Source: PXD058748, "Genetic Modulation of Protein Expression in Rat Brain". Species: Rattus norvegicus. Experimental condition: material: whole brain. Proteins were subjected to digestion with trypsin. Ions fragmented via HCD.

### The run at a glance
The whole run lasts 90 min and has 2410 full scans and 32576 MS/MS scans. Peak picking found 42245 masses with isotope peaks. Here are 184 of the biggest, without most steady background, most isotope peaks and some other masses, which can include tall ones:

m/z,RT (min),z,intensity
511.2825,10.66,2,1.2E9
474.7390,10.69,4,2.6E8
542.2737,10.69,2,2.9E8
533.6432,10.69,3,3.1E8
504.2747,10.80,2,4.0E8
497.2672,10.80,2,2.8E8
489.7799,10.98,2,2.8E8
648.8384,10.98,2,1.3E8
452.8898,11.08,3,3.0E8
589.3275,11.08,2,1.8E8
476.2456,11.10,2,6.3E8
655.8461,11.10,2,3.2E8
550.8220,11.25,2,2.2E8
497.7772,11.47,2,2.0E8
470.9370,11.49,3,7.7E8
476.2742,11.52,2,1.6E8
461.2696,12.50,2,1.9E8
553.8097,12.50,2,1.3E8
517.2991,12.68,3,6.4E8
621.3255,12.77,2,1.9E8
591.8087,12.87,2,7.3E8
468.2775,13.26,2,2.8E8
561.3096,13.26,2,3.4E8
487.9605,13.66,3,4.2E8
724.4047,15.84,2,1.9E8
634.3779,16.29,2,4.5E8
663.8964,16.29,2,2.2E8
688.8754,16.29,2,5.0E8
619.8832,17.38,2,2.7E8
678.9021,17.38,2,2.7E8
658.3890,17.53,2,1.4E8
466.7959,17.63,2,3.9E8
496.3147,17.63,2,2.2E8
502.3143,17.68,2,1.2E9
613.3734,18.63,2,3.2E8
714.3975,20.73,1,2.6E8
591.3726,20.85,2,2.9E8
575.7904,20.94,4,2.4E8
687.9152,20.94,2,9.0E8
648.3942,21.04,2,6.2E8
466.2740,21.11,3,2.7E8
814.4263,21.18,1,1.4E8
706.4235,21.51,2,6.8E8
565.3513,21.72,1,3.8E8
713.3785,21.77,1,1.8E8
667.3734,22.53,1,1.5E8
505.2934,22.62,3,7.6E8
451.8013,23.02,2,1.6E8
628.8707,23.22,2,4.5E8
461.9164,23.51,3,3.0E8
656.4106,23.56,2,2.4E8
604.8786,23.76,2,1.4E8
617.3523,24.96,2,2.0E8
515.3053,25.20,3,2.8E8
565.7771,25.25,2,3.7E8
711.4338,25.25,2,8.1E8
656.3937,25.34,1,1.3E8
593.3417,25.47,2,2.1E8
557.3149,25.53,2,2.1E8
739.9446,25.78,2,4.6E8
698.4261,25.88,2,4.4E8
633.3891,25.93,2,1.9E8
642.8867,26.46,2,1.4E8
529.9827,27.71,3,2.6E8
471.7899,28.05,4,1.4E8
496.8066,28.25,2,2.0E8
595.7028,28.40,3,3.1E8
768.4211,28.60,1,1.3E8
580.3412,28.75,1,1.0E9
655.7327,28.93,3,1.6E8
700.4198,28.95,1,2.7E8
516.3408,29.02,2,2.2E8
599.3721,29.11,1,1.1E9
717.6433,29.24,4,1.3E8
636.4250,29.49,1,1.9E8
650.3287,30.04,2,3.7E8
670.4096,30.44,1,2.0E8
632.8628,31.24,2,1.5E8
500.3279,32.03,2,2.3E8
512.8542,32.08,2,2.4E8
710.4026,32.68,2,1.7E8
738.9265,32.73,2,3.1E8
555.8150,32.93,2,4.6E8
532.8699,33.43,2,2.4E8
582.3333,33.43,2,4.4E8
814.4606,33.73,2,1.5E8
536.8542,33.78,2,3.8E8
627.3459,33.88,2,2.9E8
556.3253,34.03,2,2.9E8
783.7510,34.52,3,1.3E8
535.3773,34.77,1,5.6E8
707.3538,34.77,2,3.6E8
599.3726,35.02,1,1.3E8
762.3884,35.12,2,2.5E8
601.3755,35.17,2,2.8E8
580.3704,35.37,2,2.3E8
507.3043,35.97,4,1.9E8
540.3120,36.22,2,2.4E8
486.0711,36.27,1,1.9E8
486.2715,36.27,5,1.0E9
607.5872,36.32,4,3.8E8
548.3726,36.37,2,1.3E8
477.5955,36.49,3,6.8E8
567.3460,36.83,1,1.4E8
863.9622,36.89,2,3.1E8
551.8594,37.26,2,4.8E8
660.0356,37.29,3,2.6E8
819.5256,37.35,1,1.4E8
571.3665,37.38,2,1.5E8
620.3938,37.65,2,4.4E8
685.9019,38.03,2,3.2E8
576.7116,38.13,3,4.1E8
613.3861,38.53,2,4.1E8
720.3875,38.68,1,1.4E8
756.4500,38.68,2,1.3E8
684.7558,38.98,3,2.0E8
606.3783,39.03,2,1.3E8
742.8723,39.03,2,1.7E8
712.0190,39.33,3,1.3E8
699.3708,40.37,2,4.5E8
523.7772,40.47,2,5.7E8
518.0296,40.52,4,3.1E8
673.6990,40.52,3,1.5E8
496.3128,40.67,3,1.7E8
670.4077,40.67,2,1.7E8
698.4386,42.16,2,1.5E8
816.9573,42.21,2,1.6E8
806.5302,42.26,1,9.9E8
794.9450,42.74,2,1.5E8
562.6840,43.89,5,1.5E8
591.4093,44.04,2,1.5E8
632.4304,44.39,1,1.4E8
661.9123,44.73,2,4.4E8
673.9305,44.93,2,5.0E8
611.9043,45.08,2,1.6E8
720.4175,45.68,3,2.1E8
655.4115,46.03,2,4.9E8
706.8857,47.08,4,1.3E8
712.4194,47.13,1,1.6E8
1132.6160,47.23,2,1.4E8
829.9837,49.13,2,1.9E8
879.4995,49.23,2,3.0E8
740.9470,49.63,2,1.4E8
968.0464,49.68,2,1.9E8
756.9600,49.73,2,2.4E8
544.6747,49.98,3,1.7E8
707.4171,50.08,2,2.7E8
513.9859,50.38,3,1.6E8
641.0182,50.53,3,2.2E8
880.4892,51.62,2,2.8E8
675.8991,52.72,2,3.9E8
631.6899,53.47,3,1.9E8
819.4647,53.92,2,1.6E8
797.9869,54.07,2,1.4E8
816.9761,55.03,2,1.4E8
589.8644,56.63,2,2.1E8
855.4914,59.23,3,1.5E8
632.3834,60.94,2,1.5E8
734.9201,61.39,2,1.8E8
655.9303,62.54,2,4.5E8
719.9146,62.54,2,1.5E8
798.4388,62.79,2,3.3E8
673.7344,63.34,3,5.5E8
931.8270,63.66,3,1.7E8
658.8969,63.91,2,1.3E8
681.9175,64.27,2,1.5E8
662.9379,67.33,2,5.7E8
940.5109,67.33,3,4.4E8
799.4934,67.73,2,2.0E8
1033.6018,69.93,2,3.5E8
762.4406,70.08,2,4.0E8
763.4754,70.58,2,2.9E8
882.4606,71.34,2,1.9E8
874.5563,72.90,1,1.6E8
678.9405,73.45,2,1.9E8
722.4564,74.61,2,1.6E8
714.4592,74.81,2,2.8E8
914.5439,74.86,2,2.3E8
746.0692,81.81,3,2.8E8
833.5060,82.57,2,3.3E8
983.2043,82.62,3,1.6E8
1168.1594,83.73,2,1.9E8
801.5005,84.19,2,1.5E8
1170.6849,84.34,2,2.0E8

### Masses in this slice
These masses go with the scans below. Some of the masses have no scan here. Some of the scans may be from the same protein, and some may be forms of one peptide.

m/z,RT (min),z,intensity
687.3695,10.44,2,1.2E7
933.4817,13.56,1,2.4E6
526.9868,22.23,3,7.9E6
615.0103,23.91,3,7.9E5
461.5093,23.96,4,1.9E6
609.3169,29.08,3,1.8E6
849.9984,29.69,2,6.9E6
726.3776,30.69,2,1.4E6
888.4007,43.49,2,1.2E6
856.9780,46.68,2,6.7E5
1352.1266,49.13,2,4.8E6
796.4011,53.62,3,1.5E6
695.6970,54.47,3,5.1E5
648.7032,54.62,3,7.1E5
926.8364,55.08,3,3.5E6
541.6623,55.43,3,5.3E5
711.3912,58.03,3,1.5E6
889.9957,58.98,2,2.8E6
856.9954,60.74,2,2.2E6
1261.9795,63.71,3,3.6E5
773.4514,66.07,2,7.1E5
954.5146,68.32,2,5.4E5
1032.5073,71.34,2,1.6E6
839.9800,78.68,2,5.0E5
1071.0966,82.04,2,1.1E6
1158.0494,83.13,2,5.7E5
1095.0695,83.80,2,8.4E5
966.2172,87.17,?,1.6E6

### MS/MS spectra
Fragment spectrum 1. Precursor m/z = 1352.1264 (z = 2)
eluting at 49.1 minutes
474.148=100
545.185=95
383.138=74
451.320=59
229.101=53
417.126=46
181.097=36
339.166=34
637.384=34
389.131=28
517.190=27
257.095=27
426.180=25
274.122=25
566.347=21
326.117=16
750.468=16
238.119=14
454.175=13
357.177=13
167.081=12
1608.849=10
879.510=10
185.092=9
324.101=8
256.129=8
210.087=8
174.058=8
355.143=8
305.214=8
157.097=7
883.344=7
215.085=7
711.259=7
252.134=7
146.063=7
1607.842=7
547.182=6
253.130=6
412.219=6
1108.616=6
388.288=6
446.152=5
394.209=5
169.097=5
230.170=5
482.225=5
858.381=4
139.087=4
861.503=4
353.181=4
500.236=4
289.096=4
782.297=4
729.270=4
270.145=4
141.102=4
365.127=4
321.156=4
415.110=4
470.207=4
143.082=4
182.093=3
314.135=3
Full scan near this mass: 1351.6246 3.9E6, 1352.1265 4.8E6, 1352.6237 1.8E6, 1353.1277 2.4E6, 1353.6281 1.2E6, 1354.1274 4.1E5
Fragment assignments: y1 at 451.320, y2 at 566.347, y3 at 637.384, y4 at 750.468, y5 at 879.510, y7 at 1108.616, y12 at 1607.842, b1 at 174.058, y5-H2O at 861.503, a1 at 146.063, whole tag at 305.214, y12+i at 1608.849
Best candidate: [Acetyl]-MMC[Carbamidomethyl]GAPSATM[Oxidation]PATTETQEIADK[TMTpro]
Reliability: 75%
Competing matches: [Acetyl]-MM[Oxidation]C[Carbamidomethyl]GAPSATMPATTETQEIADK[TMTpro] [10%]
The fragments leave the site open.
Source protein: Cystatin-B (Cstb, P01041)

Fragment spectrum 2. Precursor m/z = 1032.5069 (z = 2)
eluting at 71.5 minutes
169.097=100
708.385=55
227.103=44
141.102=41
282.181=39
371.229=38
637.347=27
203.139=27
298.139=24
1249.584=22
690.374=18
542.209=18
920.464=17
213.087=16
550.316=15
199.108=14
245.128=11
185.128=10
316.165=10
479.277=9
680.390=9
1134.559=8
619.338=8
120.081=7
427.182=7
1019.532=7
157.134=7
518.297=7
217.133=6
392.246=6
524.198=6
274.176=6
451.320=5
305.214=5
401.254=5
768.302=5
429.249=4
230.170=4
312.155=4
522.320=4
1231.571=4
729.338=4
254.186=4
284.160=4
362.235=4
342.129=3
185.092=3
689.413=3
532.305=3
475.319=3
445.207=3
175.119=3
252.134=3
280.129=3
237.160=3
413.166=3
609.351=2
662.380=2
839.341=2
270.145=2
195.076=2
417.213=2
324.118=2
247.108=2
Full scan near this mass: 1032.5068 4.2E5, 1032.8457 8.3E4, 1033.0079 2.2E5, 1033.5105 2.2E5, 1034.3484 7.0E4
Fragment assignments: y2 at 203.139, y3 at 274.176, y4 at 371.229, y5 at 518.297, b1 at 392.246, b2 at 479.277, b3 at 550.316, b4 at 637.347, b5 at 708.385, b7 at 920.464, b8 at 1019.532, b9 at 1134.559, b10 at 1249.584, y2-H2O at 185.128, b3-H2O at 532.305, b4-H2O at 619.338, b5-H2O at 690.374, b10-H2O at 1231.571, a3 at 522.320, a4 at 609.351, a5 at 680.390, PEA-H2O internal at 280.129, PAL internal at 282.181, PEA internal at 298.139, PDV internal at 312.155, AFP internal at 316.165, DPE-H2O internal at 324.118, DPE internal at 342.129, DPEA internal at 413.166, PDVD internal at 427.182, FPAL internal at 429.249, PEAF internal at 445.207, PDVDD internal at 542.209, imm. F at 120.081, whole tag at 305.214
Best candidate: [TMTpro]-SSASAPDVDDPEAFPALA
Reliability: 99%
Source protein: SERPINE1 mRNA-binding protein 1 (Serbp1, Q6AXS5)

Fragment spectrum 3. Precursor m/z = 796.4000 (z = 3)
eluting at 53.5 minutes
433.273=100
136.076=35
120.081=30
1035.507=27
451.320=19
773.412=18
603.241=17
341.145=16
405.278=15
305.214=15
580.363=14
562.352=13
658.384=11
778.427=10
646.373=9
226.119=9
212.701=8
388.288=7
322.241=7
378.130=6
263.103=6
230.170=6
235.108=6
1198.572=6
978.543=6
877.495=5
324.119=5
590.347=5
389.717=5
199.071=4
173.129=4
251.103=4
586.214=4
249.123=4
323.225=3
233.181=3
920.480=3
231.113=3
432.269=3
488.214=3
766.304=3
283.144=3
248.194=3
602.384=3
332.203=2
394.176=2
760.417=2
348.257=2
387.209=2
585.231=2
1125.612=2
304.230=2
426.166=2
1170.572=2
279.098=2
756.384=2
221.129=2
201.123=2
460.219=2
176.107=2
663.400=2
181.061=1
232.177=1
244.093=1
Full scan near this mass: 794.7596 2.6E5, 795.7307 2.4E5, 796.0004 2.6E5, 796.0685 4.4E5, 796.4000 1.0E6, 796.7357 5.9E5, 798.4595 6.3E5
Fragment assignments: y1 at 451.320, y2 at 580.363, b1 at 433.273, b3 at 658.384, b4 at 773.412, b5 at 920.480, b6 at 1035.507, b7 at 1198.572, y2-H2O at 562.352, y3-CH4SO at 663.400, y4-CH4SO at 778.427, y5-CH4SO at 877.495, y6-CH4SO at 978.543, y7-CH4SO at 1125.612, b4-NH3 at 756.384, a1 at 405.278, a7 at 1170.572, TV-CO internal at 173.129, TV internal at 201.123, FT-CO internal at 221.129, PQ internal at 226.119, FT-H2O internal at 231.113, DF-CO internal at 235.108, QD internal at 244.093, FT internal at 249.123, DY-CO internal at 251.103, DF internal at 263.103, DY internal at 279.098, PQD internal at 341.145, DFD internal at 378.130, FDY internal at 426.166, PQDF internal at 488.214, PQDFD internal at 603.241, PQDFDY internal at 766.304, imm. F at 120.081, imm. Y at 136.076, whole tag at 305.214
Best candidate: [TMTpro]-QPQDFDYFTVDM[Oxidation]EK[TMTpro]
Reliability: 90%
Source protein: Membrane-associated guanylate kinase, WW and PDZ domain-containing protein 2 (Magi2, O88382)

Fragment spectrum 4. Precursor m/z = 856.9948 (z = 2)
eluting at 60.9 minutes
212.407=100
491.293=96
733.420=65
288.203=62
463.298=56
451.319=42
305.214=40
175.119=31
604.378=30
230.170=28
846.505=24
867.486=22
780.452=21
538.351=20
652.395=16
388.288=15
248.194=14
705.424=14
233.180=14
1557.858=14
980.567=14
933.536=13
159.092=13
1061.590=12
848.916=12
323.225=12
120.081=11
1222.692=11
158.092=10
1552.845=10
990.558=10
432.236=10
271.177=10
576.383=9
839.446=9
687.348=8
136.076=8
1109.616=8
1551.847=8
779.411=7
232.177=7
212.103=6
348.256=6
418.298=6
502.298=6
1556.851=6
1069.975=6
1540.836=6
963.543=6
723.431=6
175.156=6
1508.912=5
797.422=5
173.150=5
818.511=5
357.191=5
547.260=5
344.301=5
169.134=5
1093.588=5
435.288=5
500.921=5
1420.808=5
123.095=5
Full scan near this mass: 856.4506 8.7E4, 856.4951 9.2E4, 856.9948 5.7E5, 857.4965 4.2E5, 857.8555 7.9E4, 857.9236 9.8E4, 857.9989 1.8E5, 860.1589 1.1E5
Fragment assignments: y1 at 451.319, y2 at 538.351, y3 at 652.395, y4 at 723.431, y5 at 780.452, y6 at 867.486, y7 at 980.567, y8 at 1109.616, y9 at 1222.692, b1 at 491.293, b2 at 604.378, b3 at 733.420, b4 at 846.505, b5 at 933.536, b6 at 990.558, b7 at 1061.590, y7-NH3 at 963.543, a1 at 463.298, a2 at 576.383, a3 at 705.424, a4 at 818.511, imm. W at 159.092, whole tag at 305.214
Best candidate: [TMTpro]-WLELSGANSK[TMTpro]
Reliability: 99%
Source protein: Plexin-A4 (Plxna4, D3ZES7)

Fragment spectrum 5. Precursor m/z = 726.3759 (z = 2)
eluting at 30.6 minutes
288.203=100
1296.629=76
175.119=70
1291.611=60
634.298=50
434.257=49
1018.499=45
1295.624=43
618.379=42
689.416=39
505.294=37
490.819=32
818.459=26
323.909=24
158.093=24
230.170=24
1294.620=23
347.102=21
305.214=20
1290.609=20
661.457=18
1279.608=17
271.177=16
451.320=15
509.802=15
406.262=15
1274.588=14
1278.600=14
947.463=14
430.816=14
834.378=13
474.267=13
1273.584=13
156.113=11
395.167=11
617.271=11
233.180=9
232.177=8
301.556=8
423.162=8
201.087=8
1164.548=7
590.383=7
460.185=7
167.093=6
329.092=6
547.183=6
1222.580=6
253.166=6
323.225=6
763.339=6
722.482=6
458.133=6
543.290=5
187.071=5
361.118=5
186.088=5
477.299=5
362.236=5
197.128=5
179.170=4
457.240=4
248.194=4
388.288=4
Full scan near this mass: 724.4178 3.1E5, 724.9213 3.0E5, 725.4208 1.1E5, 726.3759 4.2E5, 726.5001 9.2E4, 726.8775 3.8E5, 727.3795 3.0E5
Fragment assignments: y1 at 175.119, y2 at 288.203, y4 at 474.267, y5 at 634.298, y6 at 763.339, y7 at 834.378, y8 at 947.463, y9 at 1018.499, b1 at 434.257, b2 at 505.294, b3 at 618.379, b4 at 689.416, b5 at 818.459, b8 at 1164.548, y1-NH3 at 158.093, y2-NH3 at 271.177, y4-NH3 at 457.240, y5-NH3 at 617.271, a1 at 406.262, a2 at 477.299, a3 at 590.383, GE internal at 187.071, AE internal at 201.087, EC[Carbamidomethyl]G-H2O internal at 329.092, EC[Carbamidomethyl]G internal at 347.102, AEC[Carbamidomethyl] internal at 361.118, C[Carbamidomethyl]GEL internal at 460.185, whole tag at 305.214
Best candidate: [TMTpro]-EALAEC[Carbamidomethyl]GELR
Reliability: 99%
Source protein: Aftiphilin (Aftph, A0A8I5ZX25)

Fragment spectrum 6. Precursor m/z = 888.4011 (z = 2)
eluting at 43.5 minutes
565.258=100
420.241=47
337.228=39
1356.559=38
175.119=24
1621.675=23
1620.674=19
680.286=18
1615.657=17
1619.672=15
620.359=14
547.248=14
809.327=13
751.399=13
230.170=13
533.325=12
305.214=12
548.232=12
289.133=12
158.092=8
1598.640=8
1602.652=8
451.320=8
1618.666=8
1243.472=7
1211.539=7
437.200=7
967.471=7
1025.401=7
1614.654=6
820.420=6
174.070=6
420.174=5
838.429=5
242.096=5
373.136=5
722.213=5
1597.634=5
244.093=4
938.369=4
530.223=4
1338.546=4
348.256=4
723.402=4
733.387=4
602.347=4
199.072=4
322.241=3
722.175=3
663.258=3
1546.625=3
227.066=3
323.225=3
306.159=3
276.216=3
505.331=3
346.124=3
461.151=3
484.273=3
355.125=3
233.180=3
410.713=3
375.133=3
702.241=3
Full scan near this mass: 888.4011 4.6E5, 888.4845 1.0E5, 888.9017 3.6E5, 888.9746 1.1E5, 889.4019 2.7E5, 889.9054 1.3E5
Fragment assignments: y1 at 175.119, y2 at 306.159, y3 at 437.200, y4 at 565.258, y5 at 680.286, y6 at 809.327, y7 at 938.369, y8 at 1025.401, y10 at 1243.472, y11 at 1356.559, b1 at 420.241, b2 at 533.325, b3 at 620.359, b4 at 751.399, b5 at 838.429, b6 at 967.471, b8 at 1211.539, y1-NH3 at 158.092, y2-NH3 at 289.133, y3-NH3 at 420.174, y4-H2O at 547.248, y4-NH3 at 548.232, y5-NH3 at 663.258, y11-H2O at 1338.546, b3-H2O at 602.347, b4-H2O at 733.387, b5-H2O at 820.420, a2 at 505.331, a4 at 723.402, DQ internal at 244.093, SEE internal at 346.124, EDQ-H2O internal at 355.125, EDQ internal at 373.136, DQM internal at 375.133, SEED internal at 461.151, whole tag at 305.214
Best candidate: [TMTpro]-DLSMSEEDQMMR
Reliability: 99%
Source protein: E3 ubiquitin-protein ligase HUWE1 (Huwe1, P51593)

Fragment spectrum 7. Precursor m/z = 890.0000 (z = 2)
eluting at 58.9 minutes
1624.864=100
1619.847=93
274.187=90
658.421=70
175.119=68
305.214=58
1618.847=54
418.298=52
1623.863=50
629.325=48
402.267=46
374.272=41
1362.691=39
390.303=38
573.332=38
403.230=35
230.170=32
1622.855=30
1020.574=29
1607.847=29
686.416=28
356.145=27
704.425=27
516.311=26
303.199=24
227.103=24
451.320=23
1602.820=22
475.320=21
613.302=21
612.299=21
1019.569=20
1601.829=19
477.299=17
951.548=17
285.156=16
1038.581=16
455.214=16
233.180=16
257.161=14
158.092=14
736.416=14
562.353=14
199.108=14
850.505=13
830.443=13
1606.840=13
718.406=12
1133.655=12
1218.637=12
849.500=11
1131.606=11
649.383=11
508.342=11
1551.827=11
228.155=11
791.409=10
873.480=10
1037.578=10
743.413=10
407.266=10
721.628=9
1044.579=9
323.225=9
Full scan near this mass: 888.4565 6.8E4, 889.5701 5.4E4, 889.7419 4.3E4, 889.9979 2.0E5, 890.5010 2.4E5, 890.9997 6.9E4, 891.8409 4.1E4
Fragment assignments: y1 at 175.119, y2 at 274.187, y3 at 403.230, y5 at 629.325, b1 at 418.298, b2 at 475.320, b3 at 562.353, b4 at 649.383, b5 at 736.416, b6 at 849.500, b8 at 1037.578, y1-NH3 at 158.092, y2-NH3 at 257.161, y5-NH3 at 612.299, b5-H2O at 718.406, b8-H2O at 1019.569, a1 at 390.303, PEE internal at 356.145, PEEV internal at 455.214, whole tag at 305.214
Best candidate: [TMTpro]-LGSSSLTSIPEEVR
Reliability: 90%
Source protein: SCY1-like protein 2 (Scyl2, A0A0G2JVC2)

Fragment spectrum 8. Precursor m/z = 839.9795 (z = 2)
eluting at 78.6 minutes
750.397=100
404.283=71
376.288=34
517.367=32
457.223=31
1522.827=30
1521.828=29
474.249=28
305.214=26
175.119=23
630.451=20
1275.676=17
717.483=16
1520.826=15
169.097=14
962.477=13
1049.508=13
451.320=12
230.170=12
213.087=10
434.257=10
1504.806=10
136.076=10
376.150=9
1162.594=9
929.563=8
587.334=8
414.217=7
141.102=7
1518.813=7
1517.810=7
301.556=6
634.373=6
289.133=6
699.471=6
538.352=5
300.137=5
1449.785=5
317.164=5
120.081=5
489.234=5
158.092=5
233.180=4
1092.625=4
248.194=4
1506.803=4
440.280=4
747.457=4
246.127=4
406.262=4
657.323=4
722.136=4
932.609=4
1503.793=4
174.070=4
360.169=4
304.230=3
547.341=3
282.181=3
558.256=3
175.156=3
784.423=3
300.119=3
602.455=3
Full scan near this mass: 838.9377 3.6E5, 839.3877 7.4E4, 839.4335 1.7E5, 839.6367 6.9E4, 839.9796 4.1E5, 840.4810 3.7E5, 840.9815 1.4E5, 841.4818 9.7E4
Fragment assignments: y1 at 175.119, y4 at 474.249, y5 at 587.334, y6 at 750.397, y8 at 962.477, y9 at 1049.508, y10 at 1162.594, y11 at 1275.676, b1 at 404.283, b2 at 517.367, b3 at 630.451, b4 at 717.483, b6 at 929.563, b7 at 1092.625, y1-NH3 at 158.092, y2-NH3 at 289.133, y3-NH3 at 360.169, y4-NH3 at 457.223, b4-H2O at 699.471, a1 at 376.288, a3 at 602.455, PA-CO internal at 141.102, PA internal at 169.097, PD internal at 213.087, LPA internal at 282.181, SPD internal at 300.119, PAM internal at 300.137, PDY internal at 376.150, PDYL internal at 489.234, PDYLPA internal at 657.323, imm. Y at 136.076, whole tag at 305.214
Best candidate: [TMTpro]-VLLSPDYLPAMR
Reliability: 99%
Source protein: E3 ubiquitin-protein ligase HUWE1 (Huwe1, P51593)

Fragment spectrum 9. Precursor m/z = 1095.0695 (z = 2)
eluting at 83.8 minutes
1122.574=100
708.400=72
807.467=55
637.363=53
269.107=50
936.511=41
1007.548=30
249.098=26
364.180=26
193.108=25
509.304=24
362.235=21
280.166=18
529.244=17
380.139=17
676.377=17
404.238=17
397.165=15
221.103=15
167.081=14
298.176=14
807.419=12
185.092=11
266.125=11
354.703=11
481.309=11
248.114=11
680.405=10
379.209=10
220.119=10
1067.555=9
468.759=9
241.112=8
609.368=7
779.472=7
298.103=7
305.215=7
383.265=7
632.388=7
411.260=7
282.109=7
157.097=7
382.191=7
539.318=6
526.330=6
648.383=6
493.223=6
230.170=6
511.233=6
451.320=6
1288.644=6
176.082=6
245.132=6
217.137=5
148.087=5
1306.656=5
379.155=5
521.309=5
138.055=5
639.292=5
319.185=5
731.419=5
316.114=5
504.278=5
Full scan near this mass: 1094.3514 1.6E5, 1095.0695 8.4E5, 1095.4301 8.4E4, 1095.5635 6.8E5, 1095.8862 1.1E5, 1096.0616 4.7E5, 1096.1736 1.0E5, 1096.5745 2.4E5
Fragment assignments: y4 at 529.244, y9 at 1067.555, b1 at 362.235, b2 at 509.304, b3 at 637.363, b4 at 708.400, b5 at 807.467, b6 at 936.511, b7 at 1007.548, b8 at 1122.574, b10 at 1306.656, y4-H2O at 511.233, y5-H2O at 639.292, b10-H2O at 1288.644, a2 at 481.309, a3 at 609.368, a4 at 680.405, a5 at 779.472, PS-CO internal at 157.097, PS-H2O internal at 167.081, PS internal at 185.092, ML-CO internal at 217.137, HM-CO internal at 241.112, ML internal at 245.132, QH internal at 266.125, HM internal at 269.107, PSL-H2O internal at 280.166, EAD-H2O internal at 298.103, PSL internal at 298.176, EAD internal at 316.114, LQH internal at 379.209, HML internal at 382.191, QHM internal at 397.165, PSLL internal at 411.260, PSLLQ internal at 539.318, PSLLQH internal at 676.377, whole tag at 305.215
Best candidate: [TMTpro]-GFQAVEADPSLLQHMLE
Reliability: 99%
Source protein: CASP2 and RIPK1 domain containing adaptor with death domain (Cradd, A0ABK0LEC5)

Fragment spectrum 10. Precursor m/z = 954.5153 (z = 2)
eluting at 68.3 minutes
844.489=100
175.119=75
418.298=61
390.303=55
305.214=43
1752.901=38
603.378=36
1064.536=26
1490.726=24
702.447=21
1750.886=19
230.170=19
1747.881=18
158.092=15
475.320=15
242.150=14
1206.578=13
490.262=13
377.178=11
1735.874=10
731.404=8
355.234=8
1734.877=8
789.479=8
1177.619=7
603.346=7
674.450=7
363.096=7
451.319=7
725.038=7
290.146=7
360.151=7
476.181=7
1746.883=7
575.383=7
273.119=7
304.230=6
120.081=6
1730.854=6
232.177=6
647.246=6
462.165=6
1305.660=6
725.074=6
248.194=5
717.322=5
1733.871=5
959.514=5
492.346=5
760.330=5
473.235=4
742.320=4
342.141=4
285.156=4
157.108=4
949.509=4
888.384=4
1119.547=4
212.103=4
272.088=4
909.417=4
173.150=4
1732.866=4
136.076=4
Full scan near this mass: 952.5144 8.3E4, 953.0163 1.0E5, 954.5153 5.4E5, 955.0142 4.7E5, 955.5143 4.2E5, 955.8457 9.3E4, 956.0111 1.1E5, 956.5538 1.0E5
Fragment assignments: y1 at 175.119, y2 at 290.146, y3 at 377.178, y4 at 490.262, y5 at 603.346, y6 at 731.404, y7 at 844.489, y8 at 959.514, y9 at 1119.547, y10 at 1206.578, y13 at 1490.726, b1 at 418.298, b2 at 475.320, b3 at 603.378, b4 at 702.447, b5 at 789.479, b6 at 949.509, b7 at 1064.536, b8 at 1177.619, y1-H2O at 157.108, y1-NH3 at 158.092, y2-NH3 at 273.119, y3-NH3 at 360.151, y4-NH3 at 473.235, a1 at 390.303, a3 at 575.383, a4 at 674.450, IQ internal at 242.150, GQV internal at 285.156, IQI internal at 355.234, SC[Carbamidomethyl]D internal at 363.096, VSC[Carbamidomethyl]D internal at 462.165, SC[Carbamidomethyl]DI internal at 476.181, whole tag at 305.214
Best candidate: [TMTpro]-IGQVSC[Carbamidomethyl]DIQIISDR
Reliability: 99%
Source protein: Plexin-D1 (Plxnd1, D4AA77)

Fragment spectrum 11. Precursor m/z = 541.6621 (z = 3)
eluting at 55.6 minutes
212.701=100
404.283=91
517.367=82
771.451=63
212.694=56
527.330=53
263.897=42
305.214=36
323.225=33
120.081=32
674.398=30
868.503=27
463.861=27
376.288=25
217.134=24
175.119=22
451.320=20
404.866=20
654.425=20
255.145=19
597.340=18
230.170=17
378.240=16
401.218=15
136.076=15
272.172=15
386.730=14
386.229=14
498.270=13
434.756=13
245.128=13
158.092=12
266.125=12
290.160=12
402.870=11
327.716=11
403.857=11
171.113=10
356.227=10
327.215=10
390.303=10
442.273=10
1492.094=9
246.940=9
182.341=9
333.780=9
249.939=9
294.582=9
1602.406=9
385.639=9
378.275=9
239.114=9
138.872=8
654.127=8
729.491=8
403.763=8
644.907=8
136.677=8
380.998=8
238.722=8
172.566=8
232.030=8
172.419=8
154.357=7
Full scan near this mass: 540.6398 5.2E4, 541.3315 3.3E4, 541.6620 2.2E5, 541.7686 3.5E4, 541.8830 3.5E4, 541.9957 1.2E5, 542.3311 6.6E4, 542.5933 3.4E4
Fragment assignments: y1 at 175.119, y2 at 272.172, y5 at 527.330, y6 at 674.398, y7 at 771.451, y7^2 at 386.229, y8 at 868.503, y8^2 at 434.756, b1 at 404.283, b2 at 517.367, b3 at 654.425, b3^2 at 327.716, b4^2 at 378.240, y1-NH3 at 158.092, y2-NH3 at 255.145, a1 at 376.288, PF-CO internal at 217.134, HT internal at 239.114, PF internal at 245.128, PFGV internal at 401.218, PPFGV internal at 498.270, PPFGVV internal at 597.340, imm. F at 120.081, whole tag at 305.214, y7^2+i at 386.730
Best candidate: [TMTpro]-VLHTPPFGVVPR
Reliability: 99%
Source protein: BCL11 transcription factor A (Bcl11a, A0A0G2K4M7)

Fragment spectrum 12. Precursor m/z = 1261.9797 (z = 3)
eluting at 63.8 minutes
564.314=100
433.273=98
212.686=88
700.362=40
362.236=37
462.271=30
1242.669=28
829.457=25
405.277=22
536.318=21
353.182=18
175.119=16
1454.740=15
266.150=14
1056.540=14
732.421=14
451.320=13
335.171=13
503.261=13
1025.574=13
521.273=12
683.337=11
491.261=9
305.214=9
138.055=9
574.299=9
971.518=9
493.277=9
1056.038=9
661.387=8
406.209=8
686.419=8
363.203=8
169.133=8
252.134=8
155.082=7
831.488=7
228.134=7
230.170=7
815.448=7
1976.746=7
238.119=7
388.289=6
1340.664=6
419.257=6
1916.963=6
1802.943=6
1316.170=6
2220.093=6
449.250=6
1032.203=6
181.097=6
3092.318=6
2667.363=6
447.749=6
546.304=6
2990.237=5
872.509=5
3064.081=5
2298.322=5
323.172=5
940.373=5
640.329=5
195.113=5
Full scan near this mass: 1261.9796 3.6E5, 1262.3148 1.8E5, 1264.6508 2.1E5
Fragment assignments: y1 at 175.119, y6 at 700.362, y9 at 971.518, y12 at 1242.669, y14 at 1454.740, b1 at 362.236, b2 at 433.273, b3 at 564.314, b6 at 829.457, b8 at 1025.574, y6-NH3 at 683.337, y13-NH3 at 1340.664, b3-H2O at 546.304, a2 at 405.277, a3 at 536.318, PG internal at 155.082, PP internal at 195.113, PPG internal at 252.134, PPA internal at 266.150, APPG internal at 323.172, PPGT internal at 353.182, PPAP internal at 363.203, PPAPV internal at 462.271, PPGPAA internal at 491.261, PPGTPA internal at 521.273, whole tag at 305.214
Best candidate: [TMTpro]-GAMPPAPVPPGTPAPPGPAAM[Oxidation]M[Oxidation]PDGTLGLTPPTTER
Reliability: 85%
Source protein: Non-POU domain-containing octamer-binding protein (Nono, Q5FVM4)

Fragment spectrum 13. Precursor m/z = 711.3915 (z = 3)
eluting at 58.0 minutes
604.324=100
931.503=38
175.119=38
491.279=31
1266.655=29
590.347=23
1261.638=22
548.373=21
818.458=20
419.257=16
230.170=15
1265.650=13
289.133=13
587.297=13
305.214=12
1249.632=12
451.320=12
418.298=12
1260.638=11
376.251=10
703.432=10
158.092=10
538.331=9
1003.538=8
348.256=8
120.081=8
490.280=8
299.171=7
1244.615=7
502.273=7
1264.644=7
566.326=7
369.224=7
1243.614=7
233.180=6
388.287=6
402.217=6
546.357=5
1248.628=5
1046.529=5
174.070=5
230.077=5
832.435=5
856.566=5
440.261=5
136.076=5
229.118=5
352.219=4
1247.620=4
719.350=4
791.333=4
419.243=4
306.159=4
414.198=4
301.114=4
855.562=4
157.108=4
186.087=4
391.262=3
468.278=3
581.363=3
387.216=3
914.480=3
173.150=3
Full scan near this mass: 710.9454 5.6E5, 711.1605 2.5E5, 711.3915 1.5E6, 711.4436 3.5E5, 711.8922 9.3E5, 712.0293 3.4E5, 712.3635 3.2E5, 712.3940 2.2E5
Fragment assignments: y1 at 175.119, b1 at 376.251, b2 at 491.279, b3 at 590.347, b4 at 703.432, b5 at 818.458, b7 at 1003.538, y1-H2O at 157.108, y1-NH3 at 158.092, a1 at 348.256, NAL internal at 299.171, DNA internal at 301.114, LDNA internal at 414.198, whole tag at 305.214
Best candidate: [TMTpro]-ADVLDNALM[Oxidation]RPGRLDR
Reliability: 90%
Source protein: Mitochondrial inner membrane m-AAA protease component paraplegin (Spg7, Q7TT47)

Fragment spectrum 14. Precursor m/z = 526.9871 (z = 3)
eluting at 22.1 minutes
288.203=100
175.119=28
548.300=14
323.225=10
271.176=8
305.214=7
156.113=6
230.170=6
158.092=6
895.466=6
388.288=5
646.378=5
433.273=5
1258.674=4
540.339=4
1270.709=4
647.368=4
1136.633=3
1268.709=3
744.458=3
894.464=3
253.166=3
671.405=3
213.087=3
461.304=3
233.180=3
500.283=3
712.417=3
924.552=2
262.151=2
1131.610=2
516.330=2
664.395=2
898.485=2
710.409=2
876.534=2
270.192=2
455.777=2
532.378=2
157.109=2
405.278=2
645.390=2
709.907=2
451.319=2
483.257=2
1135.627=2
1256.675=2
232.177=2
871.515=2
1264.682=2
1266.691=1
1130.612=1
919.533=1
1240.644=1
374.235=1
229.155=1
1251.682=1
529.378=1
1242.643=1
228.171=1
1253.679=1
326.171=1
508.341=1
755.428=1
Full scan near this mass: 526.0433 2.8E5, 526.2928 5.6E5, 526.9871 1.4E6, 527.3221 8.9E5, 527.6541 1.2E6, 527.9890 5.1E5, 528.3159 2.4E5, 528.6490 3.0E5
Fragment assignments: y1 at 175.119, y2 at 288.203, y4 at 500.283, y6^2 at 516.330, b1 at 433.273, b2 at 548.300, b3 at 647.368, b4^2 at 540.339, b6^2 at 646.378, y1-H2O at 157.109, y1-NH3 at 158.092, y2-H2O at 270.192, y2-NH3 at 271.176, y4-NH3 at 483.257, a1 at 405.278, PD internal at 213.087, PDI internal at 326.171, VK[TMTpro] internal at 532.378, K[TMTpro]PD internal at 645.390, DVK[TMTpro]P internal at 744.458, whole tag at 305.214
Best candidate: [TMTpro]-QDVK[TMTpro]PDIR
Reliability: 98%
Source protein: Membrane-associated guanylate kinase, WW and PDZ domain-containing protein 2 (Magi2, O88382)

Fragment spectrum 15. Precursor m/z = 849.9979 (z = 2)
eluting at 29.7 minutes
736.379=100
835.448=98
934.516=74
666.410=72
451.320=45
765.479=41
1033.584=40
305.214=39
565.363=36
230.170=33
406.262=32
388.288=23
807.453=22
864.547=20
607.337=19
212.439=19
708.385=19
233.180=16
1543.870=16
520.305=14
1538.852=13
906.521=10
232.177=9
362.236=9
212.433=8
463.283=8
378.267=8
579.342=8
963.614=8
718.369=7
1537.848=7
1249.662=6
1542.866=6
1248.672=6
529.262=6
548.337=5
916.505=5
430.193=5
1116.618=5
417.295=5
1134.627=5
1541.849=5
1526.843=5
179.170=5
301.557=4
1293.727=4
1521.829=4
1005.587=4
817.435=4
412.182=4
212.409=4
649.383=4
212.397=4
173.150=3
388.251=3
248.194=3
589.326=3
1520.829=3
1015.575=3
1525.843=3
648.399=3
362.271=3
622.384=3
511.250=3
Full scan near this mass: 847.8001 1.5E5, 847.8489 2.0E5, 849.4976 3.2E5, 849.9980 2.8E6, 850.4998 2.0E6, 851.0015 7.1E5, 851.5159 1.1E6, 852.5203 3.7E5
Fragment assignments: y1 at 451.320, y2 at 565.363, y3 at 666.410, y4 at 765.479, y5 at 864.547, y6 at 963.614, y10 at 1293.727, b1 at 406.262, b2 at 463.283, b3 at 520.305, b4 at 607.337, b5 at 736.379, b6 at 835.448, b7 at 934.516, b8 at 1033.584, b9 at 1134.627, b10 at 1248.672, y2-NH3 at 548.337, y3-H2O at 648.399, y3-NH3 at 649.383, b4-H2O at 589.326, b5-H2O at 718.369, b6-H2O at 817.435, b7-H2O at 916.505, b8-H2O at 1015.575, b9-H2O at 1116.618, a1 at 378.267, a4 at 579.342, a5 at 708.385, a6 at 807.453, a7 at 906.521, a8 at 1005.587, whole tag at 305.214
Best candidate: [TMTpro]-TGGSEVVVTNK[TMTpro]
Reliability: 99%
Source protein: E3 ubiquitin-protein ligase NEDD4 (Nedd4, Q62940)

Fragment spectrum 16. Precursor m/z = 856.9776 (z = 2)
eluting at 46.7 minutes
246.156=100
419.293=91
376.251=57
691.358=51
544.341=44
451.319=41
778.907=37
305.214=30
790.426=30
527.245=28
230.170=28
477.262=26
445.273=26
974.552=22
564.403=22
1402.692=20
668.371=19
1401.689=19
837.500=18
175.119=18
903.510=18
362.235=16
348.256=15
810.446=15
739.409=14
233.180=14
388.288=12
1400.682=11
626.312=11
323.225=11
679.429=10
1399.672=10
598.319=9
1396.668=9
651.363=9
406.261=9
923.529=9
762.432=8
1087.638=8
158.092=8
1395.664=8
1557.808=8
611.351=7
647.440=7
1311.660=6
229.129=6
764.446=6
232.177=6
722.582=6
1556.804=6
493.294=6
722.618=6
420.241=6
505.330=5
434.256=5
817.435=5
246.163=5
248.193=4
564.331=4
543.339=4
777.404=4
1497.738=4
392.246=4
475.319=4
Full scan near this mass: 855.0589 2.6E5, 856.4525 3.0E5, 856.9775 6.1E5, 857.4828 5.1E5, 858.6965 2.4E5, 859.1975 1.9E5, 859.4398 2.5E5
Fragment assignments: y1 at 451.319, y2 at 611.351, y3 at 668.371, y4 at 739.409, y5 at 810.446, y6 at 923.529, b1 at 362.235, b2 at 477.262, b4 at 691.358, b5 at 790.426, b6 at 903.510, b7 at 974.552, a5 at 762.432, whole tag at 305.214
Best candidate: [TMTpro]-GDVDVLAAGC[Carbamidomethyl]K[TMTpro]
Reliability: 99%
Source protein: TP53-binding protein 1 (Tp53bp1, F1M842)

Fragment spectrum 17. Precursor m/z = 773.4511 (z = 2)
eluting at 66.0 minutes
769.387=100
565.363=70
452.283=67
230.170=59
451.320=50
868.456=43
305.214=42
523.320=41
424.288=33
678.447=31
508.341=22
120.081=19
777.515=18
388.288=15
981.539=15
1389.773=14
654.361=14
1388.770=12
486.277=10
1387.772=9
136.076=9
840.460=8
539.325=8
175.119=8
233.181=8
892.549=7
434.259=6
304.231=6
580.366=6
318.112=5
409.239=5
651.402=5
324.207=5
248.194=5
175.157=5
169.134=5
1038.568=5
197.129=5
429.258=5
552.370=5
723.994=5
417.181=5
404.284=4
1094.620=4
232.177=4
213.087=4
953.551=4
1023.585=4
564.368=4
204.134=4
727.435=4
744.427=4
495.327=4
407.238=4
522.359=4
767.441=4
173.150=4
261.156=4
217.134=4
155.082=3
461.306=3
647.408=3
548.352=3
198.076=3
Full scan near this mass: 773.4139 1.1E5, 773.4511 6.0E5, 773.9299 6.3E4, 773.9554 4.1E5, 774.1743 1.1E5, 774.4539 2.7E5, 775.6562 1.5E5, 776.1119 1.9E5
Fragment assignments: y1 at 451.320, y2 at 508.341, y3 at 565.363, y4 at 678.447, y5 at 777.515, y6 at 892.549, y7 at 1023.585, y8 at 1094.620, b1 at 452.283, b2 at 523.320, b3 at 654.361, b4 at 769.387, b5 at 868.456, b6 at 981.539, b7 at 1038.568, a1 at 424.288, a2 at 495.327, a5 at 840.460, a6 at 953.551, AMD internal at 318.112, AMDV internal at 417.181, imm. F at 120.081, whole tag at 305.214
Best candidate: [TMTpro]-FAMDVIGGK[TMTpro]
Reliability: 99%
Source protein: Tyrosine-protein phosphatase non-receptor type 23 (Ptpn23, O88902)

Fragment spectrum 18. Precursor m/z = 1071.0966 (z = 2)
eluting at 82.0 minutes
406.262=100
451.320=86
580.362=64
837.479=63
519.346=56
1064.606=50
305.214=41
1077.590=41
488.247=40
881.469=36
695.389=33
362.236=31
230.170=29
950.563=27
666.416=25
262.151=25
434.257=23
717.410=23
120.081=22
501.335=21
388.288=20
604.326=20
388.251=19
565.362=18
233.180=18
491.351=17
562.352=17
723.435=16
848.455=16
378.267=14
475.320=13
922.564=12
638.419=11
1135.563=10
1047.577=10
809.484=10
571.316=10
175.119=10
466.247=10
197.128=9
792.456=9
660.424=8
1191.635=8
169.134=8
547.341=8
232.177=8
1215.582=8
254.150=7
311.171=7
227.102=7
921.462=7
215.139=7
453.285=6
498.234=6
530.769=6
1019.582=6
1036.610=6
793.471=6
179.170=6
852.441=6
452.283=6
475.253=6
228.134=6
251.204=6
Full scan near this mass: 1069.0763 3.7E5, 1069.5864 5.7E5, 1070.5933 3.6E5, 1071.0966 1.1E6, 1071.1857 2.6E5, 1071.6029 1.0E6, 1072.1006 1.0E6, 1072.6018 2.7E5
Fragment assignments: y1 at 451.320, y2 at 580.362, y3 at 695.389, y4 at 881.469, y6 at 1077.590, y7 at 1191.635, b1 at 406.262, b2 at 519.346, b3 at 666.416, b4 at 723.435, b5 at 837.479, b6 at 950.563, b7 at 1064.606, y2-H2O at 562.352, b2-H2O at 501.335, b7-NH3 at 1047.577, a1 at 378.267, a2 at 491.351, a3 at 638.419, a5 at 809.484, a6 at 922.564, a7 at 1036.610, PV-CO internal at 169.134, PV internal at 197.128, NL internal at 228.134, NPV internal at 311.171, PVWD internal at 498.234, imm. F at 120.081, whole tag at 305.214
Best candidate: [TMTpro]-TIFGNLNPVWDEK[TMTpro]
Reliability: 99%
Source protein: Protein unc-13 homolog C (Unc13c, Q62770)

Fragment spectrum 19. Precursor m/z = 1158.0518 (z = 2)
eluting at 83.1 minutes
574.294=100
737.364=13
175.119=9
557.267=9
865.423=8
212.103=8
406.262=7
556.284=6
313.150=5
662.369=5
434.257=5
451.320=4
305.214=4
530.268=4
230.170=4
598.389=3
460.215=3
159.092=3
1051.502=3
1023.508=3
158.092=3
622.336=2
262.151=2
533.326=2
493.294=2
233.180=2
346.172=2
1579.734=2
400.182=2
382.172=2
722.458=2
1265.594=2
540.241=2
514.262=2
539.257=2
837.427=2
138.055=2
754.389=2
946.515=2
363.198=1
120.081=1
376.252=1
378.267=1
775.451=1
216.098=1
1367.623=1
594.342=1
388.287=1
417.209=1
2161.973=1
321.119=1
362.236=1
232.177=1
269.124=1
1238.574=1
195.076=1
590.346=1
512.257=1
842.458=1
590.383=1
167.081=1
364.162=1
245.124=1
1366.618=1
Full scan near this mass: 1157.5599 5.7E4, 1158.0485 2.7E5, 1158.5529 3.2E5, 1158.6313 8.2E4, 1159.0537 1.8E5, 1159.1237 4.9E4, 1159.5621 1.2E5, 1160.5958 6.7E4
Fragment assignments: y1 at 175.119, y2 at 262.151, y3 at 363.198, y5 at 574.294, b1 at 406.262, b2 at 493.294, b3 at 622.336, b4 at 737.364, b5 at 865.423, b6 at 1051.502, b8 at 1366.618, y1-NH3 at 158.092, y2-NH3 at 245.124, y3-NH3 at 346.172, y4-NH3 at 460.215, y5-H2O at 556.284, y5-NH3 at 557.267, a1 at 378.267, a3 at 594.342, a5 at 837.427, a6 at 1023.508, PN internal at 212.103, NT internal at 216.098, PNT internal at 313.150, PNTS internal at 400.182, imm. F at 120.081, imm. W at 159.092, whole tag at 305.214, b8+i at 1367.623
Best candidate: [TMTpro]-TSEDQWWELFDPNTSR
Reliability: 99%
Source protein: Rho GTPase-activating protein 39 (Arhgap39, A6HSD4)

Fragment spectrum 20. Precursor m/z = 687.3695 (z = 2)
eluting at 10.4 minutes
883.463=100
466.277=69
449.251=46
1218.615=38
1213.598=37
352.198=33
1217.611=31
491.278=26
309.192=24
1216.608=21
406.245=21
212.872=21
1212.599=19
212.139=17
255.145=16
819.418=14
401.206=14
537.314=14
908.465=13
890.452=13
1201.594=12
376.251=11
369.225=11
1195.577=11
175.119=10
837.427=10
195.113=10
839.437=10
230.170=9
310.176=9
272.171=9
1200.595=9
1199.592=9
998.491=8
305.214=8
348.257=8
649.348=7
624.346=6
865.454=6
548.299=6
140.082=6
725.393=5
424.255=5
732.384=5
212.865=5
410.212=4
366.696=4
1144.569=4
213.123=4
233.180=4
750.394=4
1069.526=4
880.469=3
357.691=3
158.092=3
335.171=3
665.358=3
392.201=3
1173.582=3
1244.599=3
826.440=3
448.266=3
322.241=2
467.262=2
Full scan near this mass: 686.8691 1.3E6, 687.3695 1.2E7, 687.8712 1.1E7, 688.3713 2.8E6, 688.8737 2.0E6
Fragment assignments: y1 at 175.119, y2 at 272.171, y3 at 369.225, y4 at 466.277, y5 at 537.314, y6 at 624.346, y7 at 725.393, y8 at 826.440, y9 at 883.463, y10 at 998.491, b1 at 376.251, b2 at 491.278, b3 at 548.299, b4 at 649.348, b5 at 750.394, b6 at 837.427, b7 at 908.465, y1-NH3 at 158.092, y2-NH3 at 255.145, y3-NH3 at 352.198, y4-H2O at 448.266, y4-NH3 at 449.251, y9-H2O at 865.454, b5-H2O at 732.384, b6-H2O at 819.418, b7-H2O at 890.452, a1 at 348.257, a7 at 880.469, PP internal at 195.113, whole tag at 305.214
Best candidate: [TMTpro]-ADGTTSAPPPR
Reliability: 99%
Source protein: E3 ubiquitin-protein ligase HUWE1 (Huwe1, P51593)

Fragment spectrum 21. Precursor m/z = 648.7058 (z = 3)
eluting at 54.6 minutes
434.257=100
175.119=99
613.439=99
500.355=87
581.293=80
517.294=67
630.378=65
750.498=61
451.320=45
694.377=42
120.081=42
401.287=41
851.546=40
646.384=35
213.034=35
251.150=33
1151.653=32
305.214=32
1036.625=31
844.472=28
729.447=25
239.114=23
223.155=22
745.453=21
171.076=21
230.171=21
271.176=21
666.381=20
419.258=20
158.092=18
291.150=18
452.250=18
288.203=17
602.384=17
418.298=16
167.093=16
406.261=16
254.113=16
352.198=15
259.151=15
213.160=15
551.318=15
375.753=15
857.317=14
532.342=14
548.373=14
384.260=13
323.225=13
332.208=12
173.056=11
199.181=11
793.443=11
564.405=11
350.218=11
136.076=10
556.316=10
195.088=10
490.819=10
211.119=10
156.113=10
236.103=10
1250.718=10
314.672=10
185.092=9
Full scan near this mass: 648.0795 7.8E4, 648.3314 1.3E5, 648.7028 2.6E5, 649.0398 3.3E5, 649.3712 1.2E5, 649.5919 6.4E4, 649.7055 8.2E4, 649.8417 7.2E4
Fragment assignments: y1 at 175.119, y2 at 288.203, y3 at 401.287, y4 at 500.355, y5 at 613.439, y6 at 750.498, y6^2 at 375.753, y7 at 851.546, y9 at 1036.625, y10 at 1151.653, y11 at 1250.718, b1 at 434.257, b2 at 581.293, b3 at 694.377, b4 at 793.443, y1-NH3 at 158.092, y2-NH3 at 271.176, y3-NH3 at 384.260, b2-CH4SO at 517.294, b3-CH4SO at 630.378, b4-CH4SO at 729.447, b5-CH4SO at 844.472, a1 at 406.261, a3 at 666.381, DG internal at 173.056, TH-CO internal at 211.119, LV internal at 213.160, HL-CO internal at 223.155, TH internal at 239.114, HL internal at 251.150, HLV internal at 350.218, THL internal at 352.198, whole tag at 305.214
Best candidate: [TMTpro]-EM[Oxidation]LVDGQTHLVLIR
Reliability: 90%
Source protein: Arf-GAP with GTPase, ANK repeat and PH domain-containing protein 2 (Agap2, Q8CGU4)

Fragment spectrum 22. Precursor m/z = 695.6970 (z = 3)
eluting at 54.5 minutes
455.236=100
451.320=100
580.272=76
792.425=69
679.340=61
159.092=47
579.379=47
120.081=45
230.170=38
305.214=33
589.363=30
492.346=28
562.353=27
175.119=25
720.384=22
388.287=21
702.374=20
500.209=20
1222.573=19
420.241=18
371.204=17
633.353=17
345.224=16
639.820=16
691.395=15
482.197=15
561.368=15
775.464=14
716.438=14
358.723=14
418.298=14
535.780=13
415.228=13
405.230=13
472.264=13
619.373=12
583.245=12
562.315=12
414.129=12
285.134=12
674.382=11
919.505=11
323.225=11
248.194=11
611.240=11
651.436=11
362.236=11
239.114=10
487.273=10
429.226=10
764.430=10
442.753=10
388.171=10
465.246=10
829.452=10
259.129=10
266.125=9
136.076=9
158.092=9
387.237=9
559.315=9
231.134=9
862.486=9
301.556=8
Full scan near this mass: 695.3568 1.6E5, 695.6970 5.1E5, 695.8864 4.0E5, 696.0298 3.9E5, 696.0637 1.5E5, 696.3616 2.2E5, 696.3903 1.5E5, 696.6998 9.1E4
Fragment assignments: y1 at 451.320, y2 at 579.379, y3 at 716.438, y3^2 at 358.723, b1 at 465.246, b2 at 580.272, b3 at 679.340, b4 at 792.425, b7 at 1222.573, y2-H2O at 561.368, y2-NH3 at 562.353, a4 at 764.430, imm. F at 120.081, imm. W at 159.092, whole tag at 305.214
Best candidate: [TMTpro]-C[Carbamidomethyl]DVLWEDFHQK[TMTpro]
Reliability: 99%
Source protein: Amphiphysin (Amph, O08838)

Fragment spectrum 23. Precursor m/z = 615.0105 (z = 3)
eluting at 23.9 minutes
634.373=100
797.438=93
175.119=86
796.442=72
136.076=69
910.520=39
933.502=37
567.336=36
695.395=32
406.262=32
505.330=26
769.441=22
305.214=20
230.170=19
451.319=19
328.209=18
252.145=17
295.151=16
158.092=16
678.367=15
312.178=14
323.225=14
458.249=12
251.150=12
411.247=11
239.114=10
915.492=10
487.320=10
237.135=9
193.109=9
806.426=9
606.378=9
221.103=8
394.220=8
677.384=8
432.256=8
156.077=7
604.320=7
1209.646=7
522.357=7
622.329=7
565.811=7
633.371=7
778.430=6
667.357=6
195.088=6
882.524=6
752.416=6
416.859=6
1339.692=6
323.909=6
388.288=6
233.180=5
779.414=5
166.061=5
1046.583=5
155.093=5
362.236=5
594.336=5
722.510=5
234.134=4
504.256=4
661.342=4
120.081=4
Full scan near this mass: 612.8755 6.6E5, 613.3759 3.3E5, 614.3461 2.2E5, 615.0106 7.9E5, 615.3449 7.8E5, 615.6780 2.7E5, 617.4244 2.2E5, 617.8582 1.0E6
Fragment assignments: y1 at 175.119, y2 at 312.178, y3 at 411.247, y5 at 567.336, y6 at 695.395, y7 at 796.442, y8 at 933.502, y9 at 1046.583, y10 at 1209.646, b1 at 406.262, b2 at 505.330, b3 at 634.373, b4 at 797.438, b5 at 910.520, b9^2 at 667.357, y1-NH3 at 158.092, y2-NH3 at 295.151, y3-NH3 at 394.220, y6-NH3 at 678.367, y7-H2O at 778.430, y8-H2O at 915.492, y8-H2O^2 at 458.249, y11-NH3^2 at 661.342, b2-H2O at 487.320, b7-H2O^2 at 565.811, a3 at 606.378, a4 at 769.441, a5 at 882.524, HT-H2O internal at 221.103, VH internal at 237.135, HT internal at 239.114, LH internal at 251.150, imm. Y at 136.076, whole tag at 305.214
Best candidate: [TMTpro]-TVEYLHTQGVVHR
Reliability: 99%
Source protein: Ribosomal protein S6 kinase (Rps6ka3, A0A8I6AR08)

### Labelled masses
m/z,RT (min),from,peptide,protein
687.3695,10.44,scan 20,[TMTpro]-ADGTTSAPPPR,Huwe1
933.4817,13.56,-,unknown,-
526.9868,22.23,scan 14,[TMTpro]-QDVK[TMTpro]PDIR,Magi2
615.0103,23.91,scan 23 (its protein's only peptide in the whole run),[TMTpro]-TVEYLHTQGVVHR,Rps6ka3 (rests on one peptide)
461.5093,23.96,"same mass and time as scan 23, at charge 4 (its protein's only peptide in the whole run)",[TMTpro]-TVEYLHTQGVVHR,Rps6ka3 (rests on one peptide)
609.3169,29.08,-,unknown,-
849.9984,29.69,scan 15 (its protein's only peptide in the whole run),[TMTpro]-TGGSEVVVTNK[TMTpro],Nedd4 (rests on one peptide)
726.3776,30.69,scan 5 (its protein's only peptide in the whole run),[TMTpro]-EALAEC[Carbamidomethyl]GELR,Aftph (rests on one peptide)
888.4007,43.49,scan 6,[TMTpro]-DLSMSEEDQMMR,Huwe1
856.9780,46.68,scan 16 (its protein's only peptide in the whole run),[TMTpro]-GDVDVLAAGC[Carbamidomethyl]K[TMTpro],Tp53bp1 (rests on one peptide)
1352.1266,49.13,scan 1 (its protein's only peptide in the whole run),[Acetyl]-MMC[Carbamidomethyl]GAPSATM[Oxidation]PATTETQEIADK[TMTpro] (site uncertain),Cstb (rests on one peptide)
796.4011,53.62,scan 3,[TMTpro]-QPQDFDYFTVDM[Oxidation]EK[TMTpro],Magi2
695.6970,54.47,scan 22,[TMTpro]-C[Carbamidomethyl]DVLWEDFHQK[TMTpro],Amph
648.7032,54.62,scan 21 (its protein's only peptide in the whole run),[TMTpro]-EM[Oxidation]LVDGQTHLVLIR,Agap2 (rests on one peptide)
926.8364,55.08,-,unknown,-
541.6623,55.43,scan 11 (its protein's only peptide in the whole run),[TMTpro]-VLHTPPFGVVPR,Bcl11a (rests on one peptide)
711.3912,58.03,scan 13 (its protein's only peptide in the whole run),[TMTpro]-ADVLDNALM[Oxidation]RPGRLDR,Spg7 (rests on one peptide)
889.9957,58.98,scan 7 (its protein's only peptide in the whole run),[TMTpro]-LGSSSLTSIPEEVR,Scyl2 (rests on one peptide)
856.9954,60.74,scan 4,[TMTpro]-WLELSGANSK[TMTpro],Plxna4
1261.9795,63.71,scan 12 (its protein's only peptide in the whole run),[TMTpro]-GAMPPAPVPPGTPAPPGPAAM[Oxidation]M[Oxidation]PDGTLGLTPPTTER,Nono (rests on one peptide)
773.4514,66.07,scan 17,[TMTpro]-FAMDVIGGK[TMTpro],Ptpn23
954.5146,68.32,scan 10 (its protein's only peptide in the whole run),[TMTpro]-IGQVSC[Carbamidomethyl]DIQIISDR,Plxnd1 (rests on one peptide)
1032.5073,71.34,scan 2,[TMTpro]-SSASAPDVDDPEAFPALA,Serbp1
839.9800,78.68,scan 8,[TMTpro]-VLLSPDYLPAMR,Huwe1
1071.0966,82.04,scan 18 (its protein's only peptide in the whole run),[TMTpro]-TIFGNLNPVWDEK[TMTpro],Unc13c (rests on one peptide)
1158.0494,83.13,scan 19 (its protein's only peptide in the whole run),[TMTpro]-TSEDQWWELFDPNTSR,Arhgap39 (rests on one peptide)
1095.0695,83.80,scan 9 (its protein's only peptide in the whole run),[TMTpro]-GFQAVEADPSLLQHMLE,Cradd (rests on one peptide)
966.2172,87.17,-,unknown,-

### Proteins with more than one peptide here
- Scans 3 and 14: 2 peptides of Membrane-associated guanylate kinase, WW and PDZ domain-containing protein 2 (Magi2, O88382). These scans cover residues 1079-1086 and 1133-1146 of its 1277 residues.
- Scans 6, 8 and 20: 3 peptides of E3 ubiquitin-protein ligase HUWE1 (Huwe1, P51593). These scans cover residues 709-720, 783-793 and 1442-1453 of its 4454 residues.